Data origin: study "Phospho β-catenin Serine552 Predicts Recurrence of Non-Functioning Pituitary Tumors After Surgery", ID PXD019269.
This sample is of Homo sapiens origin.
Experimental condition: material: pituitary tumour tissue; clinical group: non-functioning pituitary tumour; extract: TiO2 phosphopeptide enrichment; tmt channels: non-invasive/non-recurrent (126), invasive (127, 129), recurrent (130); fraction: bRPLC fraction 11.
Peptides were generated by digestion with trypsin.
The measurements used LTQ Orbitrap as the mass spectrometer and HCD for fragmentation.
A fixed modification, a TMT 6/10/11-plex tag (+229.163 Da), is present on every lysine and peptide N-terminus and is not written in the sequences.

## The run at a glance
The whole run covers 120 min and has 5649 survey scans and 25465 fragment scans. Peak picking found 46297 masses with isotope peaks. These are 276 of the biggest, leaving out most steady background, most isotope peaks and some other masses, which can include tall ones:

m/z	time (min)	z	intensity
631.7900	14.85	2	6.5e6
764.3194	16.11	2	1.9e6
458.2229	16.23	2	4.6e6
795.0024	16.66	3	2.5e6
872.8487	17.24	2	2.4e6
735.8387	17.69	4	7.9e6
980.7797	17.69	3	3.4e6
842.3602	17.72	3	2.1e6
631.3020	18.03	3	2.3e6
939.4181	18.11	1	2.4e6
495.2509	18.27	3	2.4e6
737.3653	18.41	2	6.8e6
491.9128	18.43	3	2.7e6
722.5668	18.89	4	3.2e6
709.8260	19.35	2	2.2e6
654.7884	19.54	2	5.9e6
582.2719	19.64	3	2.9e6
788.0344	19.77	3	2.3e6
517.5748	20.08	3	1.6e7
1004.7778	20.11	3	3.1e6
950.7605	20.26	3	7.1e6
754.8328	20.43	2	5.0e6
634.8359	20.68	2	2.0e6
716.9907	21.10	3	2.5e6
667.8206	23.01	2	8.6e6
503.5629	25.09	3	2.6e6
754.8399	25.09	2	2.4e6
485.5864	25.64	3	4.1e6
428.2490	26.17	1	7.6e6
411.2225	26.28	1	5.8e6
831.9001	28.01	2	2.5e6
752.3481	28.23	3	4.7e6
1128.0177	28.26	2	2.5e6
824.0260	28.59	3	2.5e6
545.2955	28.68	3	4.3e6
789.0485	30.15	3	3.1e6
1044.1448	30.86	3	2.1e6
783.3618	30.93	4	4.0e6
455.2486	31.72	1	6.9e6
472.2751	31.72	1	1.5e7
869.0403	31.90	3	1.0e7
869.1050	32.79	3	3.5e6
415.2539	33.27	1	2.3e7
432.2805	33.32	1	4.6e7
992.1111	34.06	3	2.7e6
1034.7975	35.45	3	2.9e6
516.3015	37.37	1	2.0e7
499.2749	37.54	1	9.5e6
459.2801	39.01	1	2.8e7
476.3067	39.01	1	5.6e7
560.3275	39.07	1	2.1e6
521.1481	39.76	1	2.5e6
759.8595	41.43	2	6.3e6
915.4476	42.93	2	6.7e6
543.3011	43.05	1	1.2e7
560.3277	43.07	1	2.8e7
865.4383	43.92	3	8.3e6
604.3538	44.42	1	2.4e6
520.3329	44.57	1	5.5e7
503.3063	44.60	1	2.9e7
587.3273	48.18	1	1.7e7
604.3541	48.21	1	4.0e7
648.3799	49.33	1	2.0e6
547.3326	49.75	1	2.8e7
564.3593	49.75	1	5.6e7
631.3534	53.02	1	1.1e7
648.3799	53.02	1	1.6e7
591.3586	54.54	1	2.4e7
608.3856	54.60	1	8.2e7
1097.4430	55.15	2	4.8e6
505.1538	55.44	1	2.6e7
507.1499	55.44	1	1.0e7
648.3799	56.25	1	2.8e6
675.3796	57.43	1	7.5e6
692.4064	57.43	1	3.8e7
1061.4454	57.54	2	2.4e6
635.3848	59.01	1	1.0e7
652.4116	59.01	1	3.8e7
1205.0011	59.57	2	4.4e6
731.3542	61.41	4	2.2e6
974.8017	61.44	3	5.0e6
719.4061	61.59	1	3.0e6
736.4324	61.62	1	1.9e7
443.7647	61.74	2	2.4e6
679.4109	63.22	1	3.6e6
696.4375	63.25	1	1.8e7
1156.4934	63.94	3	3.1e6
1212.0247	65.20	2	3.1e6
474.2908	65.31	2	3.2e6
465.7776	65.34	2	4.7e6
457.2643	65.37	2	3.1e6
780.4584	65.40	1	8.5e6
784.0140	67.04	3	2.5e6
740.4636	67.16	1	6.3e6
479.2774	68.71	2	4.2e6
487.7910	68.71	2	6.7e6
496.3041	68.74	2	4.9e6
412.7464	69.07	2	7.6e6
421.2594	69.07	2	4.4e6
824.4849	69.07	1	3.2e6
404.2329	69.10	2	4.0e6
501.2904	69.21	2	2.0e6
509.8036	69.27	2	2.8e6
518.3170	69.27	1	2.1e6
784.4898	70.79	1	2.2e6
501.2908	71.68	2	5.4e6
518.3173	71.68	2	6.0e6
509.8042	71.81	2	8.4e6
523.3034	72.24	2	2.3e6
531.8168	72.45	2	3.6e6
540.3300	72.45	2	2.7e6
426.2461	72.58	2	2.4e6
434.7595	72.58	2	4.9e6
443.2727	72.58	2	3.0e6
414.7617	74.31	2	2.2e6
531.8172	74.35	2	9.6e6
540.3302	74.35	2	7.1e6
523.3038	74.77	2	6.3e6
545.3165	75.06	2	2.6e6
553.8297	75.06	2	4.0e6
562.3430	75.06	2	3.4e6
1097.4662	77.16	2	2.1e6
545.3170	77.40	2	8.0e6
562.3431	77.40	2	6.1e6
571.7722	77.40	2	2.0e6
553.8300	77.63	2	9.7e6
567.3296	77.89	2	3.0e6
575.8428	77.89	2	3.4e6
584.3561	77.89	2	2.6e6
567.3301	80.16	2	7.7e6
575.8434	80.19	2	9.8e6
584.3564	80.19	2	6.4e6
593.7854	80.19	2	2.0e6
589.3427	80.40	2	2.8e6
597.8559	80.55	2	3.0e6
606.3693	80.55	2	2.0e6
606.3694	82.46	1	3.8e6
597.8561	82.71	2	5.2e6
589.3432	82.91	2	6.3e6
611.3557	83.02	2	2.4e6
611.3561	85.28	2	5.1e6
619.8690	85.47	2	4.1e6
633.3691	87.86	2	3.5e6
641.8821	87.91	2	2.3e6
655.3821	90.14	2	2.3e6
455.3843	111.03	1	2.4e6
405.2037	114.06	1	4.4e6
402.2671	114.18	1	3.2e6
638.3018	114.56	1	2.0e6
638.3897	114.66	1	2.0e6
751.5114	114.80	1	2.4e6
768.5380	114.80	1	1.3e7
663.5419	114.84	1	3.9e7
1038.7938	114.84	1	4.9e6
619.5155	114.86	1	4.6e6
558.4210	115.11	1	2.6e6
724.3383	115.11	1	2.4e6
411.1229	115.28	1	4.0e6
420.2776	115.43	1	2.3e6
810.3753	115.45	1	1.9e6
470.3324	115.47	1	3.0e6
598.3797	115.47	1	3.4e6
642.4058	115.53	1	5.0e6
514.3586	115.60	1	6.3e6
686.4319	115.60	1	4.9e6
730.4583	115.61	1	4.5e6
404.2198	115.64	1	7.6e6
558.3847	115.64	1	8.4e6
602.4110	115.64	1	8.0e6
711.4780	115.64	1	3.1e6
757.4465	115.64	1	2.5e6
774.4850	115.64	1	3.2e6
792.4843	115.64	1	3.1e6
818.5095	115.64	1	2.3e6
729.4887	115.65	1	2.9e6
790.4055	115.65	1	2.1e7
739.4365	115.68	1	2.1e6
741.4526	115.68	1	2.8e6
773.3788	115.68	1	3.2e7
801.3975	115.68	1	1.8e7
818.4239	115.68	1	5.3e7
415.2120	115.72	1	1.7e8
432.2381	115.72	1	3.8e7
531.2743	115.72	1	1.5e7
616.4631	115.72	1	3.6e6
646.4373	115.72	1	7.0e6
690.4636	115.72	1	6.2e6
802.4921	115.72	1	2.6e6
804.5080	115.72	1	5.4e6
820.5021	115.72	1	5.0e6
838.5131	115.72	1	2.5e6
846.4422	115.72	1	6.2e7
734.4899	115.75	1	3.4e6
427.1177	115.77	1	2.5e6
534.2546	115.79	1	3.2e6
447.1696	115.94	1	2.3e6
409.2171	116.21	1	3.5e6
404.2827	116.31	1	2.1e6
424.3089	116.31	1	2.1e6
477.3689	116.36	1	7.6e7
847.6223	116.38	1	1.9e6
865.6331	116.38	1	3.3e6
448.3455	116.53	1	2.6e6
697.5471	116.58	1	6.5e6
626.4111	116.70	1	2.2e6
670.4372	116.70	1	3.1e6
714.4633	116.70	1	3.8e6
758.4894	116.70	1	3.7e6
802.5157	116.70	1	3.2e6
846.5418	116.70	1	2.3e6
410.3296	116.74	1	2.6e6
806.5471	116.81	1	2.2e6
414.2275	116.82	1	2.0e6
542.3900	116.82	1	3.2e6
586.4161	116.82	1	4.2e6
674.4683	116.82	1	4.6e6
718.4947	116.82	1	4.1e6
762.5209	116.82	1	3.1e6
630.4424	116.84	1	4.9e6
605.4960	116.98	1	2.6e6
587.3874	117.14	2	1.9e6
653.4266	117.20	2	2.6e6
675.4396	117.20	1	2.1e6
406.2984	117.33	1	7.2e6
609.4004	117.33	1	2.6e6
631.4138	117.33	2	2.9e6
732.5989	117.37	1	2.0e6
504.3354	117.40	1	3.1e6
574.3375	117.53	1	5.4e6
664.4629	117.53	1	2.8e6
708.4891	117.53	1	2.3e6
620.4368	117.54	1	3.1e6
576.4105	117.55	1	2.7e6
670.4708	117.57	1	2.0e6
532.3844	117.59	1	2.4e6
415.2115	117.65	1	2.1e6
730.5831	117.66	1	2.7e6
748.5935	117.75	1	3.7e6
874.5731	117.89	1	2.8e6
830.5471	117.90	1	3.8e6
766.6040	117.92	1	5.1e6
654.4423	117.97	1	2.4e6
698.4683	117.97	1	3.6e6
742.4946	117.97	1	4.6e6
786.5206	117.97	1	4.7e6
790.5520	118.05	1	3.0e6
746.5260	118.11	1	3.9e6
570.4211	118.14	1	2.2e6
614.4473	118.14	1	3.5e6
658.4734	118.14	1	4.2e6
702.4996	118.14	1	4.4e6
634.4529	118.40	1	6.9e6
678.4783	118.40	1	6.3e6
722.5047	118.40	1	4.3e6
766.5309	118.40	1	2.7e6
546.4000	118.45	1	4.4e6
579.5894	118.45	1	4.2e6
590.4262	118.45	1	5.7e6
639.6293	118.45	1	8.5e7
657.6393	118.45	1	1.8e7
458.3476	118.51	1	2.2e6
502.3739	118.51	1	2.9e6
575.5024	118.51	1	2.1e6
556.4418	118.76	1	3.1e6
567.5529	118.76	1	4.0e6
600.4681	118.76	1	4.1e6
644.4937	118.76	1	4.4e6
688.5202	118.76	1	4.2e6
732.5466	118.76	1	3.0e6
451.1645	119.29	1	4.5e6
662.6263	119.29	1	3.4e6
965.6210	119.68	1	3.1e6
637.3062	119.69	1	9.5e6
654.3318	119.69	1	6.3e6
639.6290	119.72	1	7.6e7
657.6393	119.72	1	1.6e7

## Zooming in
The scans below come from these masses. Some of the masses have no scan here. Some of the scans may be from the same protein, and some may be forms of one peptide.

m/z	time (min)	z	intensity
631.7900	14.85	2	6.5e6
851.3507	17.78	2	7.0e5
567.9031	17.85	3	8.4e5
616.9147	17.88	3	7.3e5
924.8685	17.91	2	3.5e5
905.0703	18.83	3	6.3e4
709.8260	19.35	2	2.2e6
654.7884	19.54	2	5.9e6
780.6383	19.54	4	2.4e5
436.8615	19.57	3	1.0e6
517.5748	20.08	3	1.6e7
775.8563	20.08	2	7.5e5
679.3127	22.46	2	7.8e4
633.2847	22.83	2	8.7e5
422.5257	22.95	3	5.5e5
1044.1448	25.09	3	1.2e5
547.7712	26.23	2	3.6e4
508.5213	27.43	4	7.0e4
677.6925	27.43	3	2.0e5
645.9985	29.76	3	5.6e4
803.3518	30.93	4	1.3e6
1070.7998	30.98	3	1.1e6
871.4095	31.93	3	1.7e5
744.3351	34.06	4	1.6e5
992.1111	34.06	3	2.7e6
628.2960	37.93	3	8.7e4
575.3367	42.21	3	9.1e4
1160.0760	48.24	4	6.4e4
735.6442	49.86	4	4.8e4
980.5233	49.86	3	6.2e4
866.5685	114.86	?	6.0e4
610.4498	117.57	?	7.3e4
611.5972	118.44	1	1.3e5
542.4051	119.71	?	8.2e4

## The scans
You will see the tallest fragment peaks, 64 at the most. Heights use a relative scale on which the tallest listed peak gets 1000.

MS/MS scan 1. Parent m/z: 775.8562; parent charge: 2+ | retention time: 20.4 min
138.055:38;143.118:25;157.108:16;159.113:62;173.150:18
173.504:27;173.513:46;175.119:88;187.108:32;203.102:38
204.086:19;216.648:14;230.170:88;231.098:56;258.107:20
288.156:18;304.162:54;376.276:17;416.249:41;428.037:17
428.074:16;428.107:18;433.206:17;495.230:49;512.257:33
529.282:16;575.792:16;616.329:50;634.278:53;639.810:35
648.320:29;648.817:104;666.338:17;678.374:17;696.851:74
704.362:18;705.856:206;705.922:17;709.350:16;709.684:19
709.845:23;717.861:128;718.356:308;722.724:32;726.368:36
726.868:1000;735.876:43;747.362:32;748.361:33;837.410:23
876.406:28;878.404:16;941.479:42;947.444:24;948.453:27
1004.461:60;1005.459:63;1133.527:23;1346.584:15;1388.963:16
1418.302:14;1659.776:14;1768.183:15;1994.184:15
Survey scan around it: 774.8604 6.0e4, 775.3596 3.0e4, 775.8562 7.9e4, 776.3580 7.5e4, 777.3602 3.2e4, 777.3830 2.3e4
Ion assignments: y1 175.119; y2 304.162; b1 416.249; b3 616.329; y1-H2O 157.108; y4-H3PO4 529.282; y5-H3PO4 666.338; y8-H3PO4 837.410; b10-H3PO4++ 639.810; prec-H3PO4++ 726.868; AEG internal 258.107; whole tag 230.170
Suggested sequence: WAEGGGHS(ph)RER
Match confidence: confident
Other contenders: none
Protein: Secretogranin-1 (CHGB, P05060)

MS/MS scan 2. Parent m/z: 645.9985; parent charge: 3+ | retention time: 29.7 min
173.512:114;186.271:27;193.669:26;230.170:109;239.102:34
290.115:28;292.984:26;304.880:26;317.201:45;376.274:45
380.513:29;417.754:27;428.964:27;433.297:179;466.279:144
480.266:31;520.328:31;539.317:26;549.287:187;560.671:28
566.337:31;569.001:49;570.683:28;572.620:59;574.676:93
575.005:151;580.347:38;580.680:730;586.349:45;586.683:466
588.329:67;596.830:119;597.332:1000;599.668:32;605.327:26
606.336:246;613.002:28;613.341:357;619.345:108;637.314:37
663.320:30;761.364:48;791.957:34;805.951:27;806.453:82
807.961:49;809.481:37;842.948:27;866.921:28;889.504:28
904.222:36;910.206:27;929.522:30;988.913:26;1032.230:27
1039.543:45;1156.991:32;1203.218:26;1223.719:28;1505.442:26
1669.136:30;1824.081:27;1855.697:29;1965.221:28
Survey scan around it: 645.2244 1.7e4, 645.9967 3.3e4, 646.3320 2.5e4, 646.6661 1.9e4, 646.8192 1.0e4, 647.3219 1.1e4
Ion assignments: y1 376.274; y2 433.297; y3 520.328; y6++ 417.754; y7++ 466.279; b1 317.201; prec-H3PO4+++ 613.341; whole tag 230.170
Suggested sequence: SRVS(ph)VS(ph)PGRTSGK
Match confidence: likely
Other contenders: S(ph)RVSVS(ph)PGRTSGK (unlikely)
These differ only in where the modification sits.
Protein: Serine/arginine repetitive matrix protein 1 (SRRM1, Q8IYB3)

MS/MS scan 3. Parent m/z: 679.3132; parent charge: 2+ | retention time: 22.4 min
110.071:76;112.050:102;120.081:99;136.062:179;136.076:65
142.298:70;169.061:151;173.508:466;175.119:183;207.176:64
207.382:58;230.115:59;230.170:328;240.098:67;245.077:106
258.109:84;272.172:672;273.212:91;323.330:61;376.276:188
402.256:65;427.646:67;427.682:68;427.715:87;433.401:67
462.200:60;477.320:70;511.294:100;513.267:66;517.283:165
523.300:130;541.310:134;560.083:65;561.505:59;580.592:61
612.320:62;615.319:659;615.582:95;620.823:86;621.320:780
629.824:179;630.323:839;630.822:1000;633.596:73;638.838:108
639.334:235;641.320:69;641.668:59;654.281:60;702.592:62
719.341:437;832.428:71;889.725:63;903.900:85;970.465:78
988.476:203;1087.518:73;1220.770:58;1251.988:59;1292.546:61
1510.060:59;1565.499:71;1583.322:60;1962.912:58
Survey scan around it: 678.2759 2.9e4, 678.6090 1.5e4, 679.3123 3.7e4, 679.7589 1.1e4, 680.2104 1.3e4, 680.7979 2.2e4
Ion assignments: y1 175.119; y2 272.172; b2 402.256; b3 517.283; b5 719.341; b6 832.428; y5-H3PO4 541.310; b8-H3PO4 988.476; a1 273.212; prec-H3PO4++ 630.323; whole tag 230.170; prec-H3PO4++ isotope 630.822
Suggested sequence: ATDSDLSS(ph)PR
Match confidence: probable
Other contenders: none
Protein: BUD13 homolog (BUD13, Q9BRD0)

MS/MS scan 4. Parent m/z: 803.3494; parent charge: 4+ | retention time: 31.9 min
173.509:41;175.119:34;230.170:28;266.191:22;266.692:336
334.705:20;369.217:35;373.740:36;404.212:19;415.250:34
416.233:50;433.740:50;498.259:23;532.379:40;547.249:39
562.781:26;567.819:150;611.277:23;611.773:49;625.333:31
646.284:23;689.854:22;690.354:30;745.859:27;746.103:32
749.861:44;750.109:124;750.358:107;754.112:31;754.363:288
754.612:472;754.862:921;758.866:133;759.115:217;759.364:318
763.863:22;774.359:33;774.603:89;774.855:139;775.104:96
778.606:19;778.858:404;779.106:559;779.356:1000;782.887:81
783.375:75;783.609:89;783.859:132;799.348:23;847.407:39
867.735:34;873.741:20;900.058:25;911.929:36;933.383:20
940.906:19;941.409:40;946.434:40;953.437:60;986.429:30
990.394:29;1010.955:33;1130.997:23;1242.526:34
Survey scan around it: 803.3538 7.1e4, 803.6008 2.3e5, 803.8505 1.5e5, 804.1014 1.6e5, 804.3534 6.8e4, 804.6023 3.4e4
Ion assignments: y1 175.119; y2 532.379; y2++ 266.692; y4++ 373.740; y8++ 567.819; y9++ 625.333; y10++ 689.854; y12++ 782.887; y13++ 847.407; y14++ 911.929; b2 415.250; b4++ 334.705; b8++ 611.277; y11-NH3++ 745.859; y15-H2O++ 986.429; y16-H3PO4++ 1010.955; b5-H3PO4++ 369.217; b6-NH3 946.434; prec-H3PO4++++ 778.858; whole tag 230.170; y10++ isotope 690.354; prec-H3PO4++++ isotope 779.106; prec-H3PO4++++ 2nd isotope 779.356
Suggested sequence: GQPRS(ph)QEES(ph)EEGEEDATSEVDKR
Match confidence: confident
Other contenders: none
Protein: Secretogranin-1 (CHGB, P05060)

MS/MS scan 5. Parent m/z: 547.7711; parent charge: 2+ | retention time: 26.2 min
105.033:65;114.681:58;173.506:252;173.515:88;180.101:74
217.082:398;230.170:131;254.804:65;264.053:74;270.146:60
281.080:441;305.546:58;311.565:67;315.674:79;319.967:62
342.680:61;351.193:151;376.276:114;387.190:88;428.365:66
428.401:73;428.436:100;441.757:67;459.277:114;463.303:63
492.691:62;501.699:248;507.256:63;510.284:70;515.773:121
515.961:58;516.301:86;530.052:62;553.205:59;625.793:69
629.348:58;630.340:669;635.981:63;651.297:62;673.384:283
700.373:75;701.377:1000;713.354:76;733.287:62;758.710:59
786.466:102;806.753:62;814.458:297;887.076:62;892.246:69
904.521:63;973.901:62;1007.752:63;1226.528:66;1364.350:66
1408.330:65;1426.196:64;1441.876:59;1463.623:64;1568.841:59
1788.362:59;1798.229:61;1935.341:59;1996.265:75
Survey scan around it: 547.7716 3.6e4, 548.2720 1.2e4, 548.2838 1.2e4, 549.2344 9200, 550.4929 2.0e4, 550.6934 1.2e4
Ion assignments: y2 281.080; b3 459.277; b4 516.301; b5 630.340; b6 701.377; b7 814.458; y2-CH4SO 217.082; a6 673.384; a7 786.466; prec-CH4SO++ 515.773; whole tag 230.170
Suggested sequence: GTAGNALM(ox)D
Match confidence: confident
Other contenders: none
Protein: Fibrinogen beta chain (FGB, P02675)

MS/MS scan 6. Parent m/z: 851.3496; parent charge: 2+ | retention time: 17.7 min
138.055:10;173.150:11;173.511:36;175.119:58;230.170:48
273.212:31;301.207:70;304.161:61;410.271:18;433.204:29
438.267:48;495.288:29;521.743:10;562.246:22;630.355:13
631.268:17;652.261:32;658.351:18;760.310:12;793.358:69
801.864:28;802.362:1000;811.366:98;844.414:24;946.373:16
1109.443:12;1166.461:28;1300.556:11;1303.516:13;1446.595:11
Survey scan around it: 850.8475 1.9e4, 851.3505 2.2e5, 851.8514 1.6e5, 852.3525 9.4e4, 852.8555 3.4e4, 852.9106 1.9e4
Ion assignments: y1 175.119; y2 304.161; y3 433.204; y4 562.246; b1 301.207; b2 438.267; b3 495.288; b4 658.351; b6 844.414; y5-H3PO4 631.268; y6-H3PO4 760.310; y8-H3PO4 946.373; y9-H3PO4 1109.443; y10-H3PO4 1166.461; y11-H3PO4 1303.516; y11-H3PO4++ 652.261; b8-H3PO4++ 521.743; b10-H3PO4 1300.556; a1 273.212; a2 410.271; a4 630.355; prec-H3PO4++ 802.362; whole tag 230.170
Suggested sequence: AHGYGEES(ph)EEER
Match confidence: confident
Other contenders: none
Protein: Secretogranin-1 (CHGB, P05060)

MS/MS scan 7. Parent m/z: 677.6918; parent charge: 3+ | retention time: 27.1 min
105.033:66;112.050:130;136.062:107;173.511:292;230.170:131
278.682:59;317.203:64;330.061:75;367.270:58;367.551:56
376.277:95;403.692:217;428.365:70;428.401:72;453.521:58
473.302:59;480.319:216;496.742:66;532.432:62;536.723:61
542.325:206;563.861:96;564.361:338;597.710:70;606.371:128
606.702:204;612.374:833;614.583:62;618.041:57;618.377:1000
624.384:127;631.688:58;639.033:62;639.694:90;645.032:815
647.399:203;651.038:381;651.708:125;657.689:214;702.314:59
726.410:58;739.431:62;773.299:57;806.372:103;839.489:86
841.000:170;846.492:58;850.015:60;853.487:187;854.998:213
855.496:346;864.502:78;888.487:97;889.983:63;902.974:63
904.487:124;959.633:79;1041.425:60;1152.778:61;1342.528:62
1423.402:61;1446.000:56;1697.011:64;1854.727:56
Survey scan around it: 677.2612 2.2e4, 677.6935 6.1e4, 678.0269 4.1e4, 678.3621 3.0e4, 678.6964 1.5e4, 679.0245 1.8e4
Ion assignments: y1 376.277; y2++ 367.270; y4 959.633; y4++ 480.319; y6++ 564.361; b1 317.203; b2 473.302; b7++ 536.723; y8-H3PO4++ 647.399; b3-H3PO4 542.325; b5-H3PO4 806.372; b5-H3PO4++ 403.692; prec-H3PO4+++ 645.032; whole tag 230.170
Suggested sequence: SRS(ph)PS(ph)PAPEKK
Match confidence: confident
Other contenders: none
Protein: Serine/arginine repetitive matrix protein 1 (SRRM1, Q8IYB3)

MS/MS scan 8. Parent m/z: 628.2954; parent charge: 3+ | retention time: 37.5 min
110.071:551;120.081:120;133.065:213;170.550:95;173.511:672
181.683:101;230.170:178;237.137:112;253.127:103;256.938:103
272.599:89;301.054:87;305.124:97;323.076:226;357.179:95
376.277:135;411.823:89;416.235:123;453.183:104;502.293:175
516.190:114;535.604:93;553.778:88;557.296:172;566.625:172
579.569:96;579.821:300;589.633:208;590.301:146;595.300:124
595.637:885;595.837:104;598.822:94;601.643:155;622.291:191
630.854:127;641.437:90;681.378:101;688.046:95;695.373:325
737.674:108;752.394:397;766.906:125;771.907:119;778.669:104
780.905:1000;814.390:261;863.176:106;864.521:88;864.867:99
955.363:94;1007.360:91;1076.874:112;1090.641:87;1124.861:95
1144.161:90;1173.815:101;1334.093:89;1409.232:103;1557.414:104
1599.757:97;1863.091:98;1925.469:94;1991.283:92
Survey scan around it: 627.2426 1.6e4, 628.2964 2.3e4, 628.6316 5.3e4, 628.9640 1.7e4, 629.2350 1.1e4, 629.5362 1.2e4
Ion assignments: y2 323.076; b2 416.235; b5++ 502.293; b7++ 630.854; b8++ 695.373; b10++ 752.394; b11++ 780.905; b11-H2O++ 771.907; prec-H3PO4+++ 595.637; prec-H2O+++ 622.291; imm. H 110.071; whole tag 230.170
Suggested sequence: ADTEKWAEGGGHS(ph)
Match confidence: probable
Other contenders: none
Protein: Secretogranin-1 (CHGB, P05060)

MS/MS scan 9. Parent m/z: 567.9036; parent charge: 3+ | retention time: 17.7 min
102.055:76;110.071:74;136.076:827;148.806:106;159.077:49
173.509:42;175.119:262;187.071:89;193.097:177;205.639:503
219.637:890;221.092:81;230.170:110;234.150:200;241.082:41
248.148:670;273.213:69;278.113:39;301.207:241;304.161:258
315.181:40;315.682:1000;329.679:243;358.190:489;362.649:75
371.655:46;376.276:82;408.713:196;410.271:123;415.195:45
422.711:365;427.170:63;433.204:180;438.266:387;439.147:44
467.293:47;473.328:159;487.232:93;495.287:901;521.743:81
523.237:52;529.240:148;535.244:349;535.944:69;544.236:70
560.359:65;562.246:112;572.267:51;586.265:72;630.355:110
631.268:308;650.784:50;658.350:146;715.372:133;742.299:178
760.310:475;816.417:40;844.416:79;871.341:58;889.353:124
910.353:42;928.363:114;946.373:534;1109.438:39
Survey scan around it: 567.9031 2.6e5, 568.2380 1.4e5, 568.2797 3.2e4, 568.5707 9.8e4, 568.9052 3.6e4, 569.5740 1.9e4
The same neutral mass as scan 6, in a different charge state and at about the same time. Shared peaks include scan 6's b2, b3, b4, b6, y1, y2, y3 and y4.
Ion assignments: y1 175.119; y2 304.161; y3 433.204; y4 562.246; b1 301.207; b2 438.266; b2++ 219.637; b3 495.287; b3++ 248.148; b4 658.350; b4++ 329.679; b5 715.372; b5++ 358.190; b6 844.416; b6++ 422.711; b7++ 487.232; y3-H2O 415.195; y4-H2O 544.236; y5-H3PO4 631.268; y6-H3PO4 760.310; y7-H3PO4 889.353; y8-H3PO4 946.373; y9-H3PO4 1109.438; b8-H3PO4++ 521.743; b9-H3PO4++ 586.265; b10-H3PO4++ 650.784; a1 273.213; a2 410.271; a3 467.293; a4 630.355; a6 816.417; prec-H3PO4+++ 535.244; GE-CO internal 159.077; GE internal 187.071; GY-CO internal 193.097; GY internal 221.092; GYG internal 278.113; imm. E 102.055; imm. H 110.071; imm. Y 136.076; whole tag 230.170
Suggested sequence: AHGYGEES(ph)EEER
Match confidence: confident
Other contenders: none
Protein: Secretogranin-1 (CHGB, P05060)

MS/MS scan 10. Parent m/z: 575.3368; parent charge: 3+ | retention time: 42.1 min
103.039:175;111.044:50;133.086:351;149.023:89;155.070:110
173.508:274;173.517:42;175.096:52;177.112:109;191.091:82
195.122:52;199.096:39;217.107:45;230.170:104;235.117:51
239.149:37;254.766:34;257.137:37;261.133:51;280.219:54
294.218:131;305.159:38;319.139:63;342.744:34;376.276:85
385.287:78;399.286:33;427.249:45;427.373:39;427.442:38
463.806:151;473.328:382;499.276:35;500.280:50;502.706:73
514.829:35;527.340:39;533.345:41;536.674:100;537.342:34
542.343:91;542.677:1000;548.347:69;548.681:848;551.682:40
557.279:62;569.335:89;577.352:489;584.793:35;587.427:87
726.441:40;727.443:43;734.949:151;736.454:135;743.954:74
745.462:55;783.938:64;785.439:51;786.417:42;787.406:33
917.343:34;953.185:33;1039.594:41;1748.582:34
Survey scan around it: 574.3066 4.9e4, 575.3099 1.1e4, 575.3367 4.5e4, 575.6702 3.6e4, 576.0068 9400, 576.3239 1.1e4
Ion assignments: y1 376.276; y2 473.328; b1 587.427; b1++ 294.218; b2++ 342.744; b3++ 399.286; b4++ 463.806; y8-H3PO4 1039.594; b7-H3PO4++ 577.352; prec-H3PO4+++ 542.677; prec-H2O+++ 569.335; whole tag 230.170
Suggested sequence: KPIETGS(ph)PK
Match confidence: probable
Other contenders: none
Protein: Serine/arginine-rich splicing factor 11 (SRSF11, Q05519)

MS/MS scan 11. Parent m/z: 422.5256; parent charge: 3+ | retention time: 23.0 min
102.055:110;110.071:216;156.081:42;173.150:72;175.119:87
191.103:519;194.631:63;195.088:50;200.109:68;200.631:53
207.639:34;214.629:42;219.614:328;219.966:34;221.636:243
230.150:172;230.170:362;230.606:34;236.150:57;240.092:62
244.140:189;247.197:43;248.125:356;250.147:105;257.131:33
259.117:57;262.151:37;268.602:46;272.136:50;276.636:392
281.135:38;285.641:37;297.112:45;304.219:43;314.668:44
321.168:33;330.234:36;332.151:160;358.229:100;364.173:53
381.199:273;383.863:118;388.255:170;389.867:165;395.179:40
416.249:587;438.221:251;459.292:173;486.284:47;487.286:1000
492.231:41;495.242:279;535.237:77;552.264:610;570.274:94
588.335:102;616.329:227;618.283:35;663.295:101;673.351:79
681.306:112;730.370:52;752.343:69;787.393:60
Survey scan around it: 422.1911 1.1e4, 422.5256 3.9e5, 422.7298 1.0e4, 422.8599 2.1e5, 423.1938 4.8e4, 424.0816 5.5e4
Compared with scan 1, the neutral mass is about 285.14 Da lighter. Shared peaks include that scan's b1, b3 and y1.
Ion assignments: y1 175.119; y3++ 240.092; y4++ 268.602; y5++ 297.112; b1 416.249; b2 487.286; b3 616.329; b4 673.351; b5 730.370; b6 787.393; y2-H3PO4 244.140; y3-H3PO4 381.199; y3-H3PO4++ 191.103; y4-H3PO4 438.221; y4-H3PO4++ 219.614; y5-H3PO4 495.242; y5-H3PO4++ 248.125; y6-H3PO4 552.264; y6-H3PO4++ 276.636; y7-H3PO4 681.306; y8-H3PO4 752.343; a1 388.255; a2 459.292; a3 588.335; prec-H3PO4+++ 389.867; GH internal 195.088; imm. E 102.055; imm. H 110.071; whole tag 230.170
Suggested sequence: WAEGGGHS(ph)R
Match confidence: confident
Other contenders: none
Protein: Secretogranin-1 (CHGB, P05060)

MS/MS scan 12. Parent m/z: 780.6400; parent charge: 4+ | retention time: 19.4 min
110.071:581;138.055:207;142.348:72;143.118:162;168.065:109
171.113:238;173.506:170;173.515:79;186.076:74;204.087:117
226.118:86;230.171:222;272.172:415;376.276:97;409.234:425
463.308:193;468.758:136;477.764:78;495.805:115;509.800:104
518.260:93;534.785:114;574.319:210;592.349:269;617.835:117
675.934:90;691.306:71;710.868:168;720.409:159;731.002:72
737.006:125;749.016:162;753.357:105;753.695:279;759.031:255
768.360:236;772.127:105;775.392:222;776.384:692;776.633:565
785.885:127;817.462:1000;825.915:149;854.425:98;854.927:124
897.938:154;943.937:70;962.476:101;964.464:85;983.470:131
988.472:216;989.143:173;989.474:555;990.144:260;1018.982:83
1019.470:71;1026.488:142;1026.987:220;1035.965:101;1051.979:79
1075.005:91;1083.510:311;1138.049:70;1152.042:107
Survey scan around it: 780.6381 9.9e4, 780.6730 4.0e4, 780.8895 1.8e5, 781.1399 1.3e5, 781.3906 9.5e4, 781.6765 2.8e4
Ion assignments: y1 376.276; y2 463.308; y3 592.349; y4 720.409; y5 817.462; y5++ 409.234; y6++ 477.764; y7++ 534.785; y12++ 785.885; b5++ 509.800; b6++ 574.319; b7++ 617.835; b9++ 710.868; b10++ 775.392; b11++ 825.915; b12++ 854.425; b13++ 897.938; b15++ 1026.488; b16++ 1083.510; b17++ 1152.042; b17+++ 768.360; y6-H2O++ 468.758; b16-NH3++ 1075.005; prec-NH3++++ 776.384; PQ internal 226.118; imm. H 110.071; whole tag 230.171; prec-NH3++++ isotope 776.633; b12++ isotope 854.927; b15++ isotope 1026.987
Suggested sequence: EKSSQESGEETGSQENHPQESK
Match confidence: confident
Other contenders: none
Protein: Secretogranin-1 (CHGB, P05060)

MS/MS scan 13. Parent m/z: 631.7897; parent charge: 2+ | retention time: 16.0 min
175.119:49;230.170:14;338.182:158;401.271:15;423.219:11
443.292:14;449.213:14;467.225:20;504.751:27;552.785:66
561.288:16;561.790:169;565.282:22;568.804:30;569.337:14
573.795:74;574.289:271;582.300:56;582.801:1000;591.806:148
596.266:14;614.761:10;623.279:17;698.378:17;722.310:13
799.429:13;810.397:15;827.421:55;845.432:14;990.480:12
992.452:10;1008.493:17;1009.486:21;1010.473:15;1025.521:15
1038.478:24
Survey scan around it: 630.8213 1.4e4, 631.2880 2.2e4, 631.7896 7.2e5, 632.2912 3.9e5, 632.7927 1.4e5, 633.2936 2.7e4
Ion assignments: y1 175.119; y2 338.182; y3 467.225; y4 596.266; b2 443.292; y3-H2O 449.213; y6-H3PO4 722.310; b4-H3PO4 569.337; b5-H3PO4 698.378; b6-H3PO4 827.421; b7-H3PO4 990.480; prec-H3PO4++ 582.801; prec-NH3++ 623.279; whole tag 230.170
Suggested sequence: GRGS(ph)EEYR
Match confidence: confident
Other contenders: none
Protein: Secretogranin-1 (CHGB, P05060)

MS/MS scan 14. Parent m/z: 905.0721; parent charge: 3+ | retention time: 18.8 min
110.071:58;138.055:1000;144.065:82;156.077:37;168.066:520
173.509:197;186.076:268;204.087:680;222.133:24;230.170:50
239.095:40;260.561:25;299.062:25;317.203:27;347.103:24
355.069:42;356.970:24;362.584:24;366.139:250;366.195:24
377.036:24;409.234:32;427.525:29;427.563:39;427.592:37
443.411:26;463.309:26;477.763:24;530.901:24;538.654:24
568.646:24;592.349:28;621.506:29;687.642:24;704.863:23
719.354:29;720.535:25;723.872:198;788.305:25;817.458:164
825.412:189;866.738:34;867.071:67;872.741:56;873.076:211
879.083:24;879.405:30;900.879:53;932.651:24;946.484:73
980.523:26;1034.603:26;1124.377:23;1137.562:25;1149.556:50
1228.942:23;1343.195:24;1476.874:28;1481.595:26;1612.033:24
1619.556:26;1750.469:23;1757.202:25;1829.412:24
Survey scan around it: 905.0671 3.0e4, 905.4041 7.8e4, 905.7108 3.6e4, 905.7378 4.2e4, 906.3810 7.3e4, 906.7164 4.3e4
Ion assignments: y2 463.309; y3 592.349; y5 817.458; y5++ 409.234; y6++ 477.763; b1 317.203; imm. H 110.071; whole tag 230.170
Suggested sequence: SSQES(ph)GEETGSQENHPQESK
Match confidence: unlikely
Other contenders: SSQESGEETGS(ph)QENHPQESK (unlikely); SS(ph)QESGEETGSQENHPQESK (unlikely); SSQESGEET(ph)GSQENHPQESK (unlikely)
These differ only in where the modification sits.
Protein: Secretogranin-1 (CHGB, P05060)

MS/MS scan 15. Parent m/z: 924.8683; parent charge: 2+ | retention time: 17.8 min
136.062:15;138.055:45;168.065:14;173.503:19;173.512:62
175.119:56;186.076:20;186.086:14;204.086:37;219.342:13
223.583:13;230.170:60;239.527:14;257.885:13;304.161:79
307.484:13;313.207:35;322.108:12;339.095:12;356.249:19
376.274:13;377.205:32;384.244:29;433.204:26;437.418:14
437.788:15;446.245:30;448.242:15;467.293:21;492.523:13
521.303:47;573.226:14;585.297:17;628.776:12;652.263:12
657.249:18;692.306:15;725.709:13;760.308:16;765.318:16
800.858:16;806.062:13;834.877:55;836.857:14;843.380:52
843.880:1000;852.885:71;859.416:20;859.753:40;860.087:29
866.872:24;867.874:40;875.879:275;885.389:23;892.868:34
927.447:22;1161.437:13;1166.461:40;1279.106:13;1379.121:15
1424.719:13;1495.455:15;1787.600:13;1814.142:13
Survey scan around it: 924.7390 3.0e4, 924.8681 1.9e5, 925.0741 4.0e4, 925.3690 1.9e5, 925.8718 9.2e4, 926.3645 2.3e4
Compared with scan 9, this peptide measures about 147.03 Da heavier. Recurring here: scan 9's y1, y2 and y3. Shifted by that mass: that scan's b1 to 448.242 (b2 here), b2 to 585.297 (b3 here).
Ion assignments: y1 175.119; y2 304.161; y3 433.204; b1 377.205; b2 448.242; b3 585.297; y6-H3PO4 760.308; y10-H3PO4 1166.461; y11-H3PO4++ 652.263; b2-CH4SO 384.244; b3-CH4SO 521.303; b7-CH4SO 927.447; prec-H3PO4++ 875.879; prec-CH4SO++ 892.868; whole tag 230.170
Suggested sequence: M(ox)AHGYGEES(ph)EEER
Match confidence: confident
Other contenders: none
Protein: Secretogranin-1 (CHGB, P05060)

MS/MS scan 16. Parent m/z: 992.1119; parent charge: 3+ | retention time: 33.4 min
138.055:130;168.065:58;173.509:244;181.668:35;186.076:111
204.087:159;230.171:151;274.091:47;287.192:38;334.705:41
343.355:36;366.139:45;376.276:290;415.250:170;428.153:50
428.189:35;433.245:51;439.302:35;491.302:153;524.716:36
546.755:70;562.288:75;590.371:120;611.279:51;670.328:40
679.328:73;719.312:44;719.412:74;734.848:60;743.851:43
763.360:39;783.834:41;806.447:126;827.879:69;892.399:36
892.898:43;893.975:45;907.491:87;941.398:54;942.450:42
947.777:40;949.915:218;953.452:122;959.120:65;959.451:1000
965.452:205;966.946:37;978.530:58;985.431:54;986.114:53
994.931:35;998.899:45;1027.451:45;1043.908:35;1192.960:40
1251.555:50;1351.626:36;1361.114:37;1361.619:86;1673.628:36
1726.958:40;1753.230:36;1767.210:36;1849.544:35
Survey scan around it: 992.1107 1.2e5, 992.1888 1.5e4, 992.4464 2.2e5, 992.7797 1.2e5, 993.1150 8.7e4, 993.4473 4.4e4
Compared with scan 4, the neutral mass is about 236.05 Da lighter. Shared peaks include that scan's b2, b4++ and b8++.
Ion assignments: y1 376.276; y2 491.302; y3 590.371; y4 719.412; y5 806.447; y6 907.491; y7 978.530; b1 287.192; b2 415.250; b4++ 334.705; b7++ 546.755; b8++ 611.279; b10++ 719.312; b11++ 783.834; b15++ 998.899; b6-H3PO4++ 433.245; b8-H3PO4++ 562.288; b10-H3PO4++ 670.328; b11-H3PO4++ 734.848; b12-H3PO4++ 763.360; b13-H3PO4++ 827.879; b14-H3PO4++ 892.399; b15-H3PO4++ 949.915; b16-H3PO4++ 985.431; prec-H3PO4+++ 959.451; prec-H2O+++ 986.114; whole tag 230.171; b14-H3PO4++ isotope 892.898
Suggested sequence: GQPRS(ph)QEESEEGEEDATSEVDK
Match confidence: confident
Other contenders: none
Protein: Secretogranin-1 (CHGB, P05060)

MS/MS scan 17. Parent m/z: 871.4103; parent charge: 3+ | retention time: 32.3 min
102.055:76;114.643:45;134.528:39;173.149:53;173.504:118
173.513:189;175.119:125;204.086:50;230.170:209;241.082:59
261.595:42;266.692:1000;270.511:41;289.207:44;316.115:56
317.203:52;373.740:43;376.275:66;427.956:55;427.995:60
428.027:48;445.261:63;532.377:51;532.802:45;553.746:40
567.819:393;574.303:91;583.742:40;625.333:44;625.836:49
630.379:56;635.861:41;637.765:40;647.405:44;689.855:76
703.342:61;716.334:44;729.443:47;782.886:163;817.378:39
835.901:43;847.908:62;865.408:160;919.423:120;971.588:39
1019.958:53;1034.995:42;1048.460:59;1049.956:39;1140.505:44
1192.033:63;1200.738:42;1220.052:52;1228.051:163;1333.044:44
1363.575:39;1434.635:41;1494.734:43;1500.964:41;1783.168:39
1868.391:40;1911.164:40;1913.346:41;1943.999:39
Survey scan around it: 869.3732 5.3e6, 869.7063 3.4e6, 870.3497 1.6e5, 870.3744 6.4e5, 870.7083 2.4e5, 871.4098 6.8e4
Compared with scan 4, the neutral mass is about 598.16 Da lighter. Shared peaks include scan 4's y1, y2, y2++, y4++, y8++, y9++, y10++ and y12++.
Ion assignments: y1 175.119; y2 532.377; y2++ 266.692; y3 647.405; y4++ 373.740; y8++ 567.819; y9++ 625.333; y10++ 689.855; y12++ 782.886; y16++ 1019.958; b1 317.203; b2 445.261; b3 574.303; b4 703.342; b6 919.423; b7 1048.460; b10 1363.575; y3-NH3 630.379; y4-NH3 729.443; a1 289.207; prec-H2O+++ 865.408; EEG internal 316.115; imm. E 102.055; whole tag 230.170; y9++ isotope 625.836
Suggested sequence: SQEESEEGEEDATSEVDKR
Match confidence: confident
Other contenders: none
Protein: Secretogranin-1 (CHGB, P05060)

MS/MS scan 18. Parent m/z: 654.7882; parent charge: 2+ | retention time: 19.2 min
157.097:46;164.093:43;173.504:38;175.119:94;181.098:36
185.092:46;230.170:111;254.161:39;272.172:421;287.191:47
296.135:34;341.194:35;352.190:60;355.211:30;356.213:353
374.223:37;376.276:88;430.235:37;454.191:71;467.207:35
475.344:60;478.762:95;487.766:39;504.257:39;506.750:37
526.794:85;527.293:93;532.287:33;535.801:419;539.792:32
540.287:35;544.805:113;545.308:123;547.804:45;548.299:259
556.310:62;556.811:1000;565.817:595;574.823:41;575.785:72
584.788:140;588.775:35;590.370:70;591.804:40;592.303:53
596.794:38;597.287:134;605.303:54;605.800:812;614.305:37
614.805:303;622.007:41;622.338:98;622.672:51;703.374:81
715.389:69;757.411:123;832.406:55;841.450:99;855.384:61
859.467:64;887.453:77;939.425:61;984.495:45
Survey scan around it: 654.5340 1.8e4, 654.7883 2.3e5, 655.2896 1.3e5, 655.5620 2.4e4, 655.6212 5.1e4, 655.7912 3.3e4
Ion assignments: y1 175.119; y2 272.172; y6 855.384; b1 287.191; b2 454.191; y2-H2O 254.161; y3-H3PO4 341.194; y4-H3PO4 504.257; y6-H3PO4 757.411; b2-H3PO4 356.213; b6-H3PO4 939.425; prec-H3PO4++ 605.800; whole tag 230.170
Suggested sequence: GS(ph)PRYS(ph)PR
Match confidence: confident
Other contenders: none
Protein: Serine/arginine-rich splicing factor 1 (SRSF1, Q07955)

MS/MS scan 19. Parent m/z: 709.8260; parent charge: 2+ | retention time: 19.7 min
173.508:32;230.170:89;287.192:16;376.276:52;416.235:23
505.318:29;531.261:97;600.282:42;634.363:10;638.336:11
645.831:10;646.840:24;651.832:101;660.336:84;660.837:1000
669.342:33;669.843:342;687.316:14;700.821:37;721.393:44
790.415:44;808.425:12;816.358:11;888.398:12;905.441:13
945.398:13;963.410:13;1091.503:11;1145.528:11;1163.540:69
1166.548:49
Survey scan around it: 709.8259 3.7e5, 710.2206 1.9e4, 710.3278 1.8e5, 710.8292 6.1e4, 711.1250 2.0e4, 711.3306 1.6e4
Ion assignments: y1 376.276; y2 505.318; y3 634.363; y4 721.393; y5 888.398; b1 287.192; b2 416.235; b3 531.261; y5-H3PO4 790.415; y6-H3PO4 905.441; b4-H3PO4 600.282; b5-H3PO4 687.316; b6-H3PO4 816.358; b7-H3PO4 945.398; prec-H3PO4++ 660.837; prec-H2O++ 700.821; whole tag 230.170
Suggested sequence: GEDS(ph)SEEK
Match confidence: confident
Other contenders: none
Protein: Secretogranin-1 (CHGB, P05060)

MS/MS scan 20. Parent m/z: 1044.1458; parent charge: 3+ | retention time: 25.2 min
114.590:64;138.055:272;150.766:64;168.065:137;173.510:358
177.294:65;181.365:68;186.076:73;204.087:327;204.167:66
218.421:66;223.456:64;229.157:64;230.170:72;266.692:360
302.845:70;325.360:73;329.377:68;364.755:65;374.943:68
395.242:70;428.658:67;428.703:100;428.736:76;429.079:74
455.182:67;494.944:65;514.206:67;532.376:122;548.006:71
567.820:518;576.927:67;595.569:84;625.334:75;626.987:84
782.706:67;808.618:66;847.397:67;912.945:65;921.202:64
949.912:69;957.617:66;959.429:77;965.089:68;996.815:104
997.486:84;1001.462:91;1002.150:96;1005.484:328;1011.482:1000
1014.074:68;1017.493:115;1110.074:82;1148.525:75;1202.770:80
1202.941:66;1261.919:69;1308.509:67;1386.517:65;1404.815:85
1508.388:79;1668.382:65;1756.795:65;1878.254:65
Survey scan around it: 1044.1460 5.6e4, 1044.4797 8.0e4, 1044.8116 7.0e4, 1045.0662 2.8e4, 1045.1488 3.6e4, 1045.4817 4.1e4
Ion assignments: y2 532.376; y2++ 266.692; y8++ 567.820; y9++ 625.334; y18++ 1148.525; b15-H3PO4++ 949.912; prec-H3PO4+++ 1011.482; whole tag 230.170
Suggested sequence: GQPRS(ph)QEESEEGEEDATSEVDKR
Match confidence: possible
Other contenders: GQPRSQEES(ph)EEGEEDATSEVDKR (unlikely)
These differ only in where the modification sits.
Protein: Secretogranin-1 (CHGB, P05060), if the peptide is right

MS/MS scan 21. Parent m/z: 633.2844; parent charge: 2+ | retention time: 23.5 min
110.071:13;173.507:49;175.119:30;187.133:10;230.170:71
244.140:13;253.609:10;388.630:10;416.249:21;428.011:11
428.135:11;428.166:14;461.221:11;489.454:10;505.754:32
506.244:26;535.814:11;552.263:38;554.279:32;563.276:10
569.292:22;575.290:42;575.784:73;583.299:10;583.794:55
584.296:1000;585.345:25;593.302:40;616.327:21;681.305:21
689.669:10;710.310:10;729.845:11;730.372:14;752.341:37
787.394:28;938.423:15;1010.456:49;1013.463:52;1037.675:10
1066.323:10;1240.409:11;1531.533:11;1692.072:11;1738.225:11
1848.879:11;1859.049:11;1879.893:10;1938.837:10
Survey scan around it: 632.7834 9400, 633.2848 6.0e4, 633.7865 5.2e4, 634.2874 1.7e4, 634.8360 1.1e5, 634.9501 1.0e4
The same neutral mass as scan 11, at another charge and at about the same time. Recurring here: that scan's b1, b3, b5, b6 and y1.
Ion assignments: y1 175.119; b1 416.249; b3 616.327; b5 730.372; b6 787.394; y2-H3PO4 244.140; y6-H3PO4 552.263; y7-H3PO4 681.305; y8-H3PO4 752.341; prec-H3PO4++ 584.296; imm. H 110.071; whole tag 230.170
Suggested sequence: WAEGGGHS(ph)R
Match confidence: confident
Other contenders: none
Protein: Secretogranin-1 (CHGB, P05060)

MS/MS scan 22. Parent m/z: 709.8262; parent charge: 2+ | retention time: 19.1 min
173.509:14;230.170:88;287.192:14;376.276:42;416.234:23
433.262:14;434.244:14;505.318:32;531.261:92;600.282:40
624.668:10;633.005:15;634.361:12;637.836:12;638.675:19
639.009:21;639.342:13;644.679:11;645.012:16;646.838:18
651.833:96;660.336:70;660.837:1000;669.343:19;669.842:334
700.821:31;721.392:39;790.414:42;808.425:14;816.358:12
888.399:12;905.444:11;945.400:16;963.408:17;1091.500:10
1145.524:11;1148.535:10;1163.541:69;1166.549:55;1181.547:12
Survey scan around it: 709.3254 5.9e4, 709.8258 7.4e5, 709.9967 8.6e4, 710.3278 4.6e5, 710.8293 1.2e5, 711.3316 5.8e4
Same precursor as scan 19. Recurring here: scan 19's b1, b2, b3, y1, y2, y3, y4 and y5.
Ion assignments: y1 376.276; y2 505.318; y3 634.361; y4 721.392; y5 888.399; b1 287.192; b2 416.234; b3 531.261; y5-H3PO4 790.414; y6-H3PO4 905.444; b4-H3PO4 600.282; b6-H3PO4 816.358; b7-H3PO4 945.400; prec-H3PO4++ 660.837; prec-H2O++ 700.821; whole tag 230.170
Suggested sequence: GEDS(ph)SEEK
Match confidence: confident
Other contenders: none
Protein: Secretogranin-1 (CHGB, P05060)

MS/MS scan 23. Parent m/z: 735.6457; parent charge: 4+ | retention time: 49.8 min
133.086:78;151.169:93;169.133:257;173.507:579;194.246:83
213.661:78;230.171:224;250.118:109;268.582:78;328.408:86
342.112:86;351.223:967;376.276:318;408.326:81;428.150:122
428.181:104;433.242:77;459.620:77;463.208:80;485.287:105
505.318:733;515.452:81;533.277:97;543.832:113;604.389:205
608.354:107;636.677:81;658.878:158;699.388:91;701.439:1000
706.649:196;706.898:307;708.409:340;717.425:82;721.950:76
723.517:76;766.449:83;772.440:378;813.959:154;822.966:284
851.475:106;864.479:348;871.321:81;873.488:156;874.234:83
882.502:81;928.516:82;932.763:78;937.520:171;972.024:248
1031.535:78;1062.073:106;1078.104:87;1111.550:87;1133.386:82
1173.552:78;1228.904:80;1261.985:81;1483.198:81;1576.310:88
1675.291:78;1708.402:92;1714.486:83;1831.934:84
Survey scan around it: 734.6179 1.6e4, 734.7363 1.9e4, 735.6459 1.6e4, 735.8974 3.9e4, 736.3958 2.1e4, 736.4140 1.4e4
Ion assignments: y1 376.276; y2 505.318; y3 604.389; y4 701.439; y4++ 351.223; b3 533.277; b6++ 543.832; b7++ 608.354; b8++ 658.878; b9++ 708.409; b10++ 772.440; b11++ 822.966; b12++ 873.488; b13++ 937.520; b11-H2O++ 813.959; b12-H2O++ 864.479; b13-H2O++ 928.516; b14-H3PO4++ 972.024; b16-NH3++ 1111.550; whole tag 230.171
Suggested sequence: SSEPVKETVQTTQS(ph)PTPVEK
Match confidence: probable
Other contenders: SSEPVKETVQTTQSPT(ph)PVEK (unlikely)
These differ only in where the modification sits.
Protein: SR-related and CTD-associated factor 8 (SCAF8, Q9UPN6)

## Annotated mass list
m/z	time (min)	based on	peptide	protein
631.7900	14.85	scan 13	GRGS(ph)EEYR	CHGB
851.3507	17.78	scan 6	AHGYGEES(ph)EEER	CHGB
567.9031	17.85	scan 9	AHGYGEES(ph)EEER	CHGB
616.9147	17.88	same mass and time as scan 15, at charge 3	M(ox)AHGYGEES(ph)EEER	CHGB
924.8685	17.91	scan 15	M(ox)AHGYGEES(ph)EEER	CHGB
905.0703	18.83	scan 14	SSQES(ph)GEETGSQENHPQESK (site uncertain)	CHGB
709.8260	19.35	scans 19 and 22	GEDS(ph)SEEK	CHGB
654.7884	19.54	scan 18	GS(ph)PRYS(ph)PR	SRSF1
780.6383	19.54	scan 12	EKSSQESGEETGSQENHPQESK	CHGB
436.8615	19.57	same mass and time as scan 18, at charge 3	GS(ph)PRYS(ph)PR	SRSF1
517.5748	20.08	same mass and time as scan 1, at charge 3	WAEGGGHS(ph)RER	CHGB
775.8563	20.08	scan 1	WAEGGGHS(ph)RER	CHGB
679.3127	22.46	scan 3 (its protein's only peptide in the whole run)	ATDSDLSS(ph)PR	BUD13 (rests on one peptide)
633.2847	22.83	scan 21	WAEGGGHS(ph)R	CHGB
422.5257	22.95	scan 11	WAEGGGHS(ph)R	CHGB
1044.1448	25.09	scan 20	GQPRS(ph)QEESEEGEEDATSEVDKR (only a guess)	CHGB, if the peptide is right
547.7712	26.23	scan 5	GTAGNALM(ox)D	FGB
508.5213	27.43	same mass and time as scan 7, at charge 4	SRS(ph)PS(ph)PAPEKK	SRRM1
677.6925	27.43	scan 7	SRS(ph)PS(ph)PAPEKK	SRRM1
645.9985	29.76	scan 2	SRVS(ph)VS(ph)PGRTSGK (site uncertain)	SRRM1
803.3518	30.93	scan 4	GQPRS(ph)QEES(ph)EEGEEDATSEVDKR	CHGB
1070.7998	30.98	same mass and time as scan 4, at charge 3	GQPRS(ph)QEES(ph)EEGEEDATSEVDKR	CHGB
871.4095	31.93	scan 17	SQEESEEGEEDATSEVDKR	CHGB
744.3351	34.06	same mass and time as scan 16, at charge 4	GQPRS(ph)QEESEEGEEDATSEVDK	CHGB
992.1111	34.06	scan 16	GQPRS(ph)QEESEEGEEDATSEVDK	CHGB
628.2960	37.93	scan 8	ADTEKWAEGGGHS(ph)	CHGB
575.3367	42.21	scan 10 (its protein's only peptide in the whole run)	KPIETGS(ph)PK	SRSF11 (rests on one peptide)
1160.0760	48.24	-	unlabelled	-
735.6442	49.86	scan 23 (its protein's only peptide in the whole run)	SSEPVKETVQTTQS(ph)PTPVEK (site uncertain)	SCAF8 (rests on one peptide)
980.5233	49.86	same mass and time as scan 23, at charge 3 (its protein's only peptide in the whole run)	SSEPVKETVQTTQS(ph)PTPVEK (site uncertain)	SCAF8 (rests on one peptide)
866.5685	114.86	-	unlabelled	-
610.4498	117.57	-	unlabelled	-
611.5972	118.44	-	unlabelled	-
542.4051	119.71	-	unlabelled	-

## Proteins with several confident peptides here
- Scans 1, 4, 6, 8, 9, 11, 12, 13, 14, 15, 16, 17, 19, 21 and 22: 12 peptides of Secretogranin-1 (CHGB, P05060). These scans cover residues 118-133, 179-186, 233-277, 364-371 and 397-409 of its 677 residues. Scan 20 may belong here too.
- Scans 2 and 7: 2 peptides of Serine/arginine repetitive matrix protein 1 (SRRM1, Q8IYB3). These scans cover residues 207-217 and 426-438 of its 904 residues.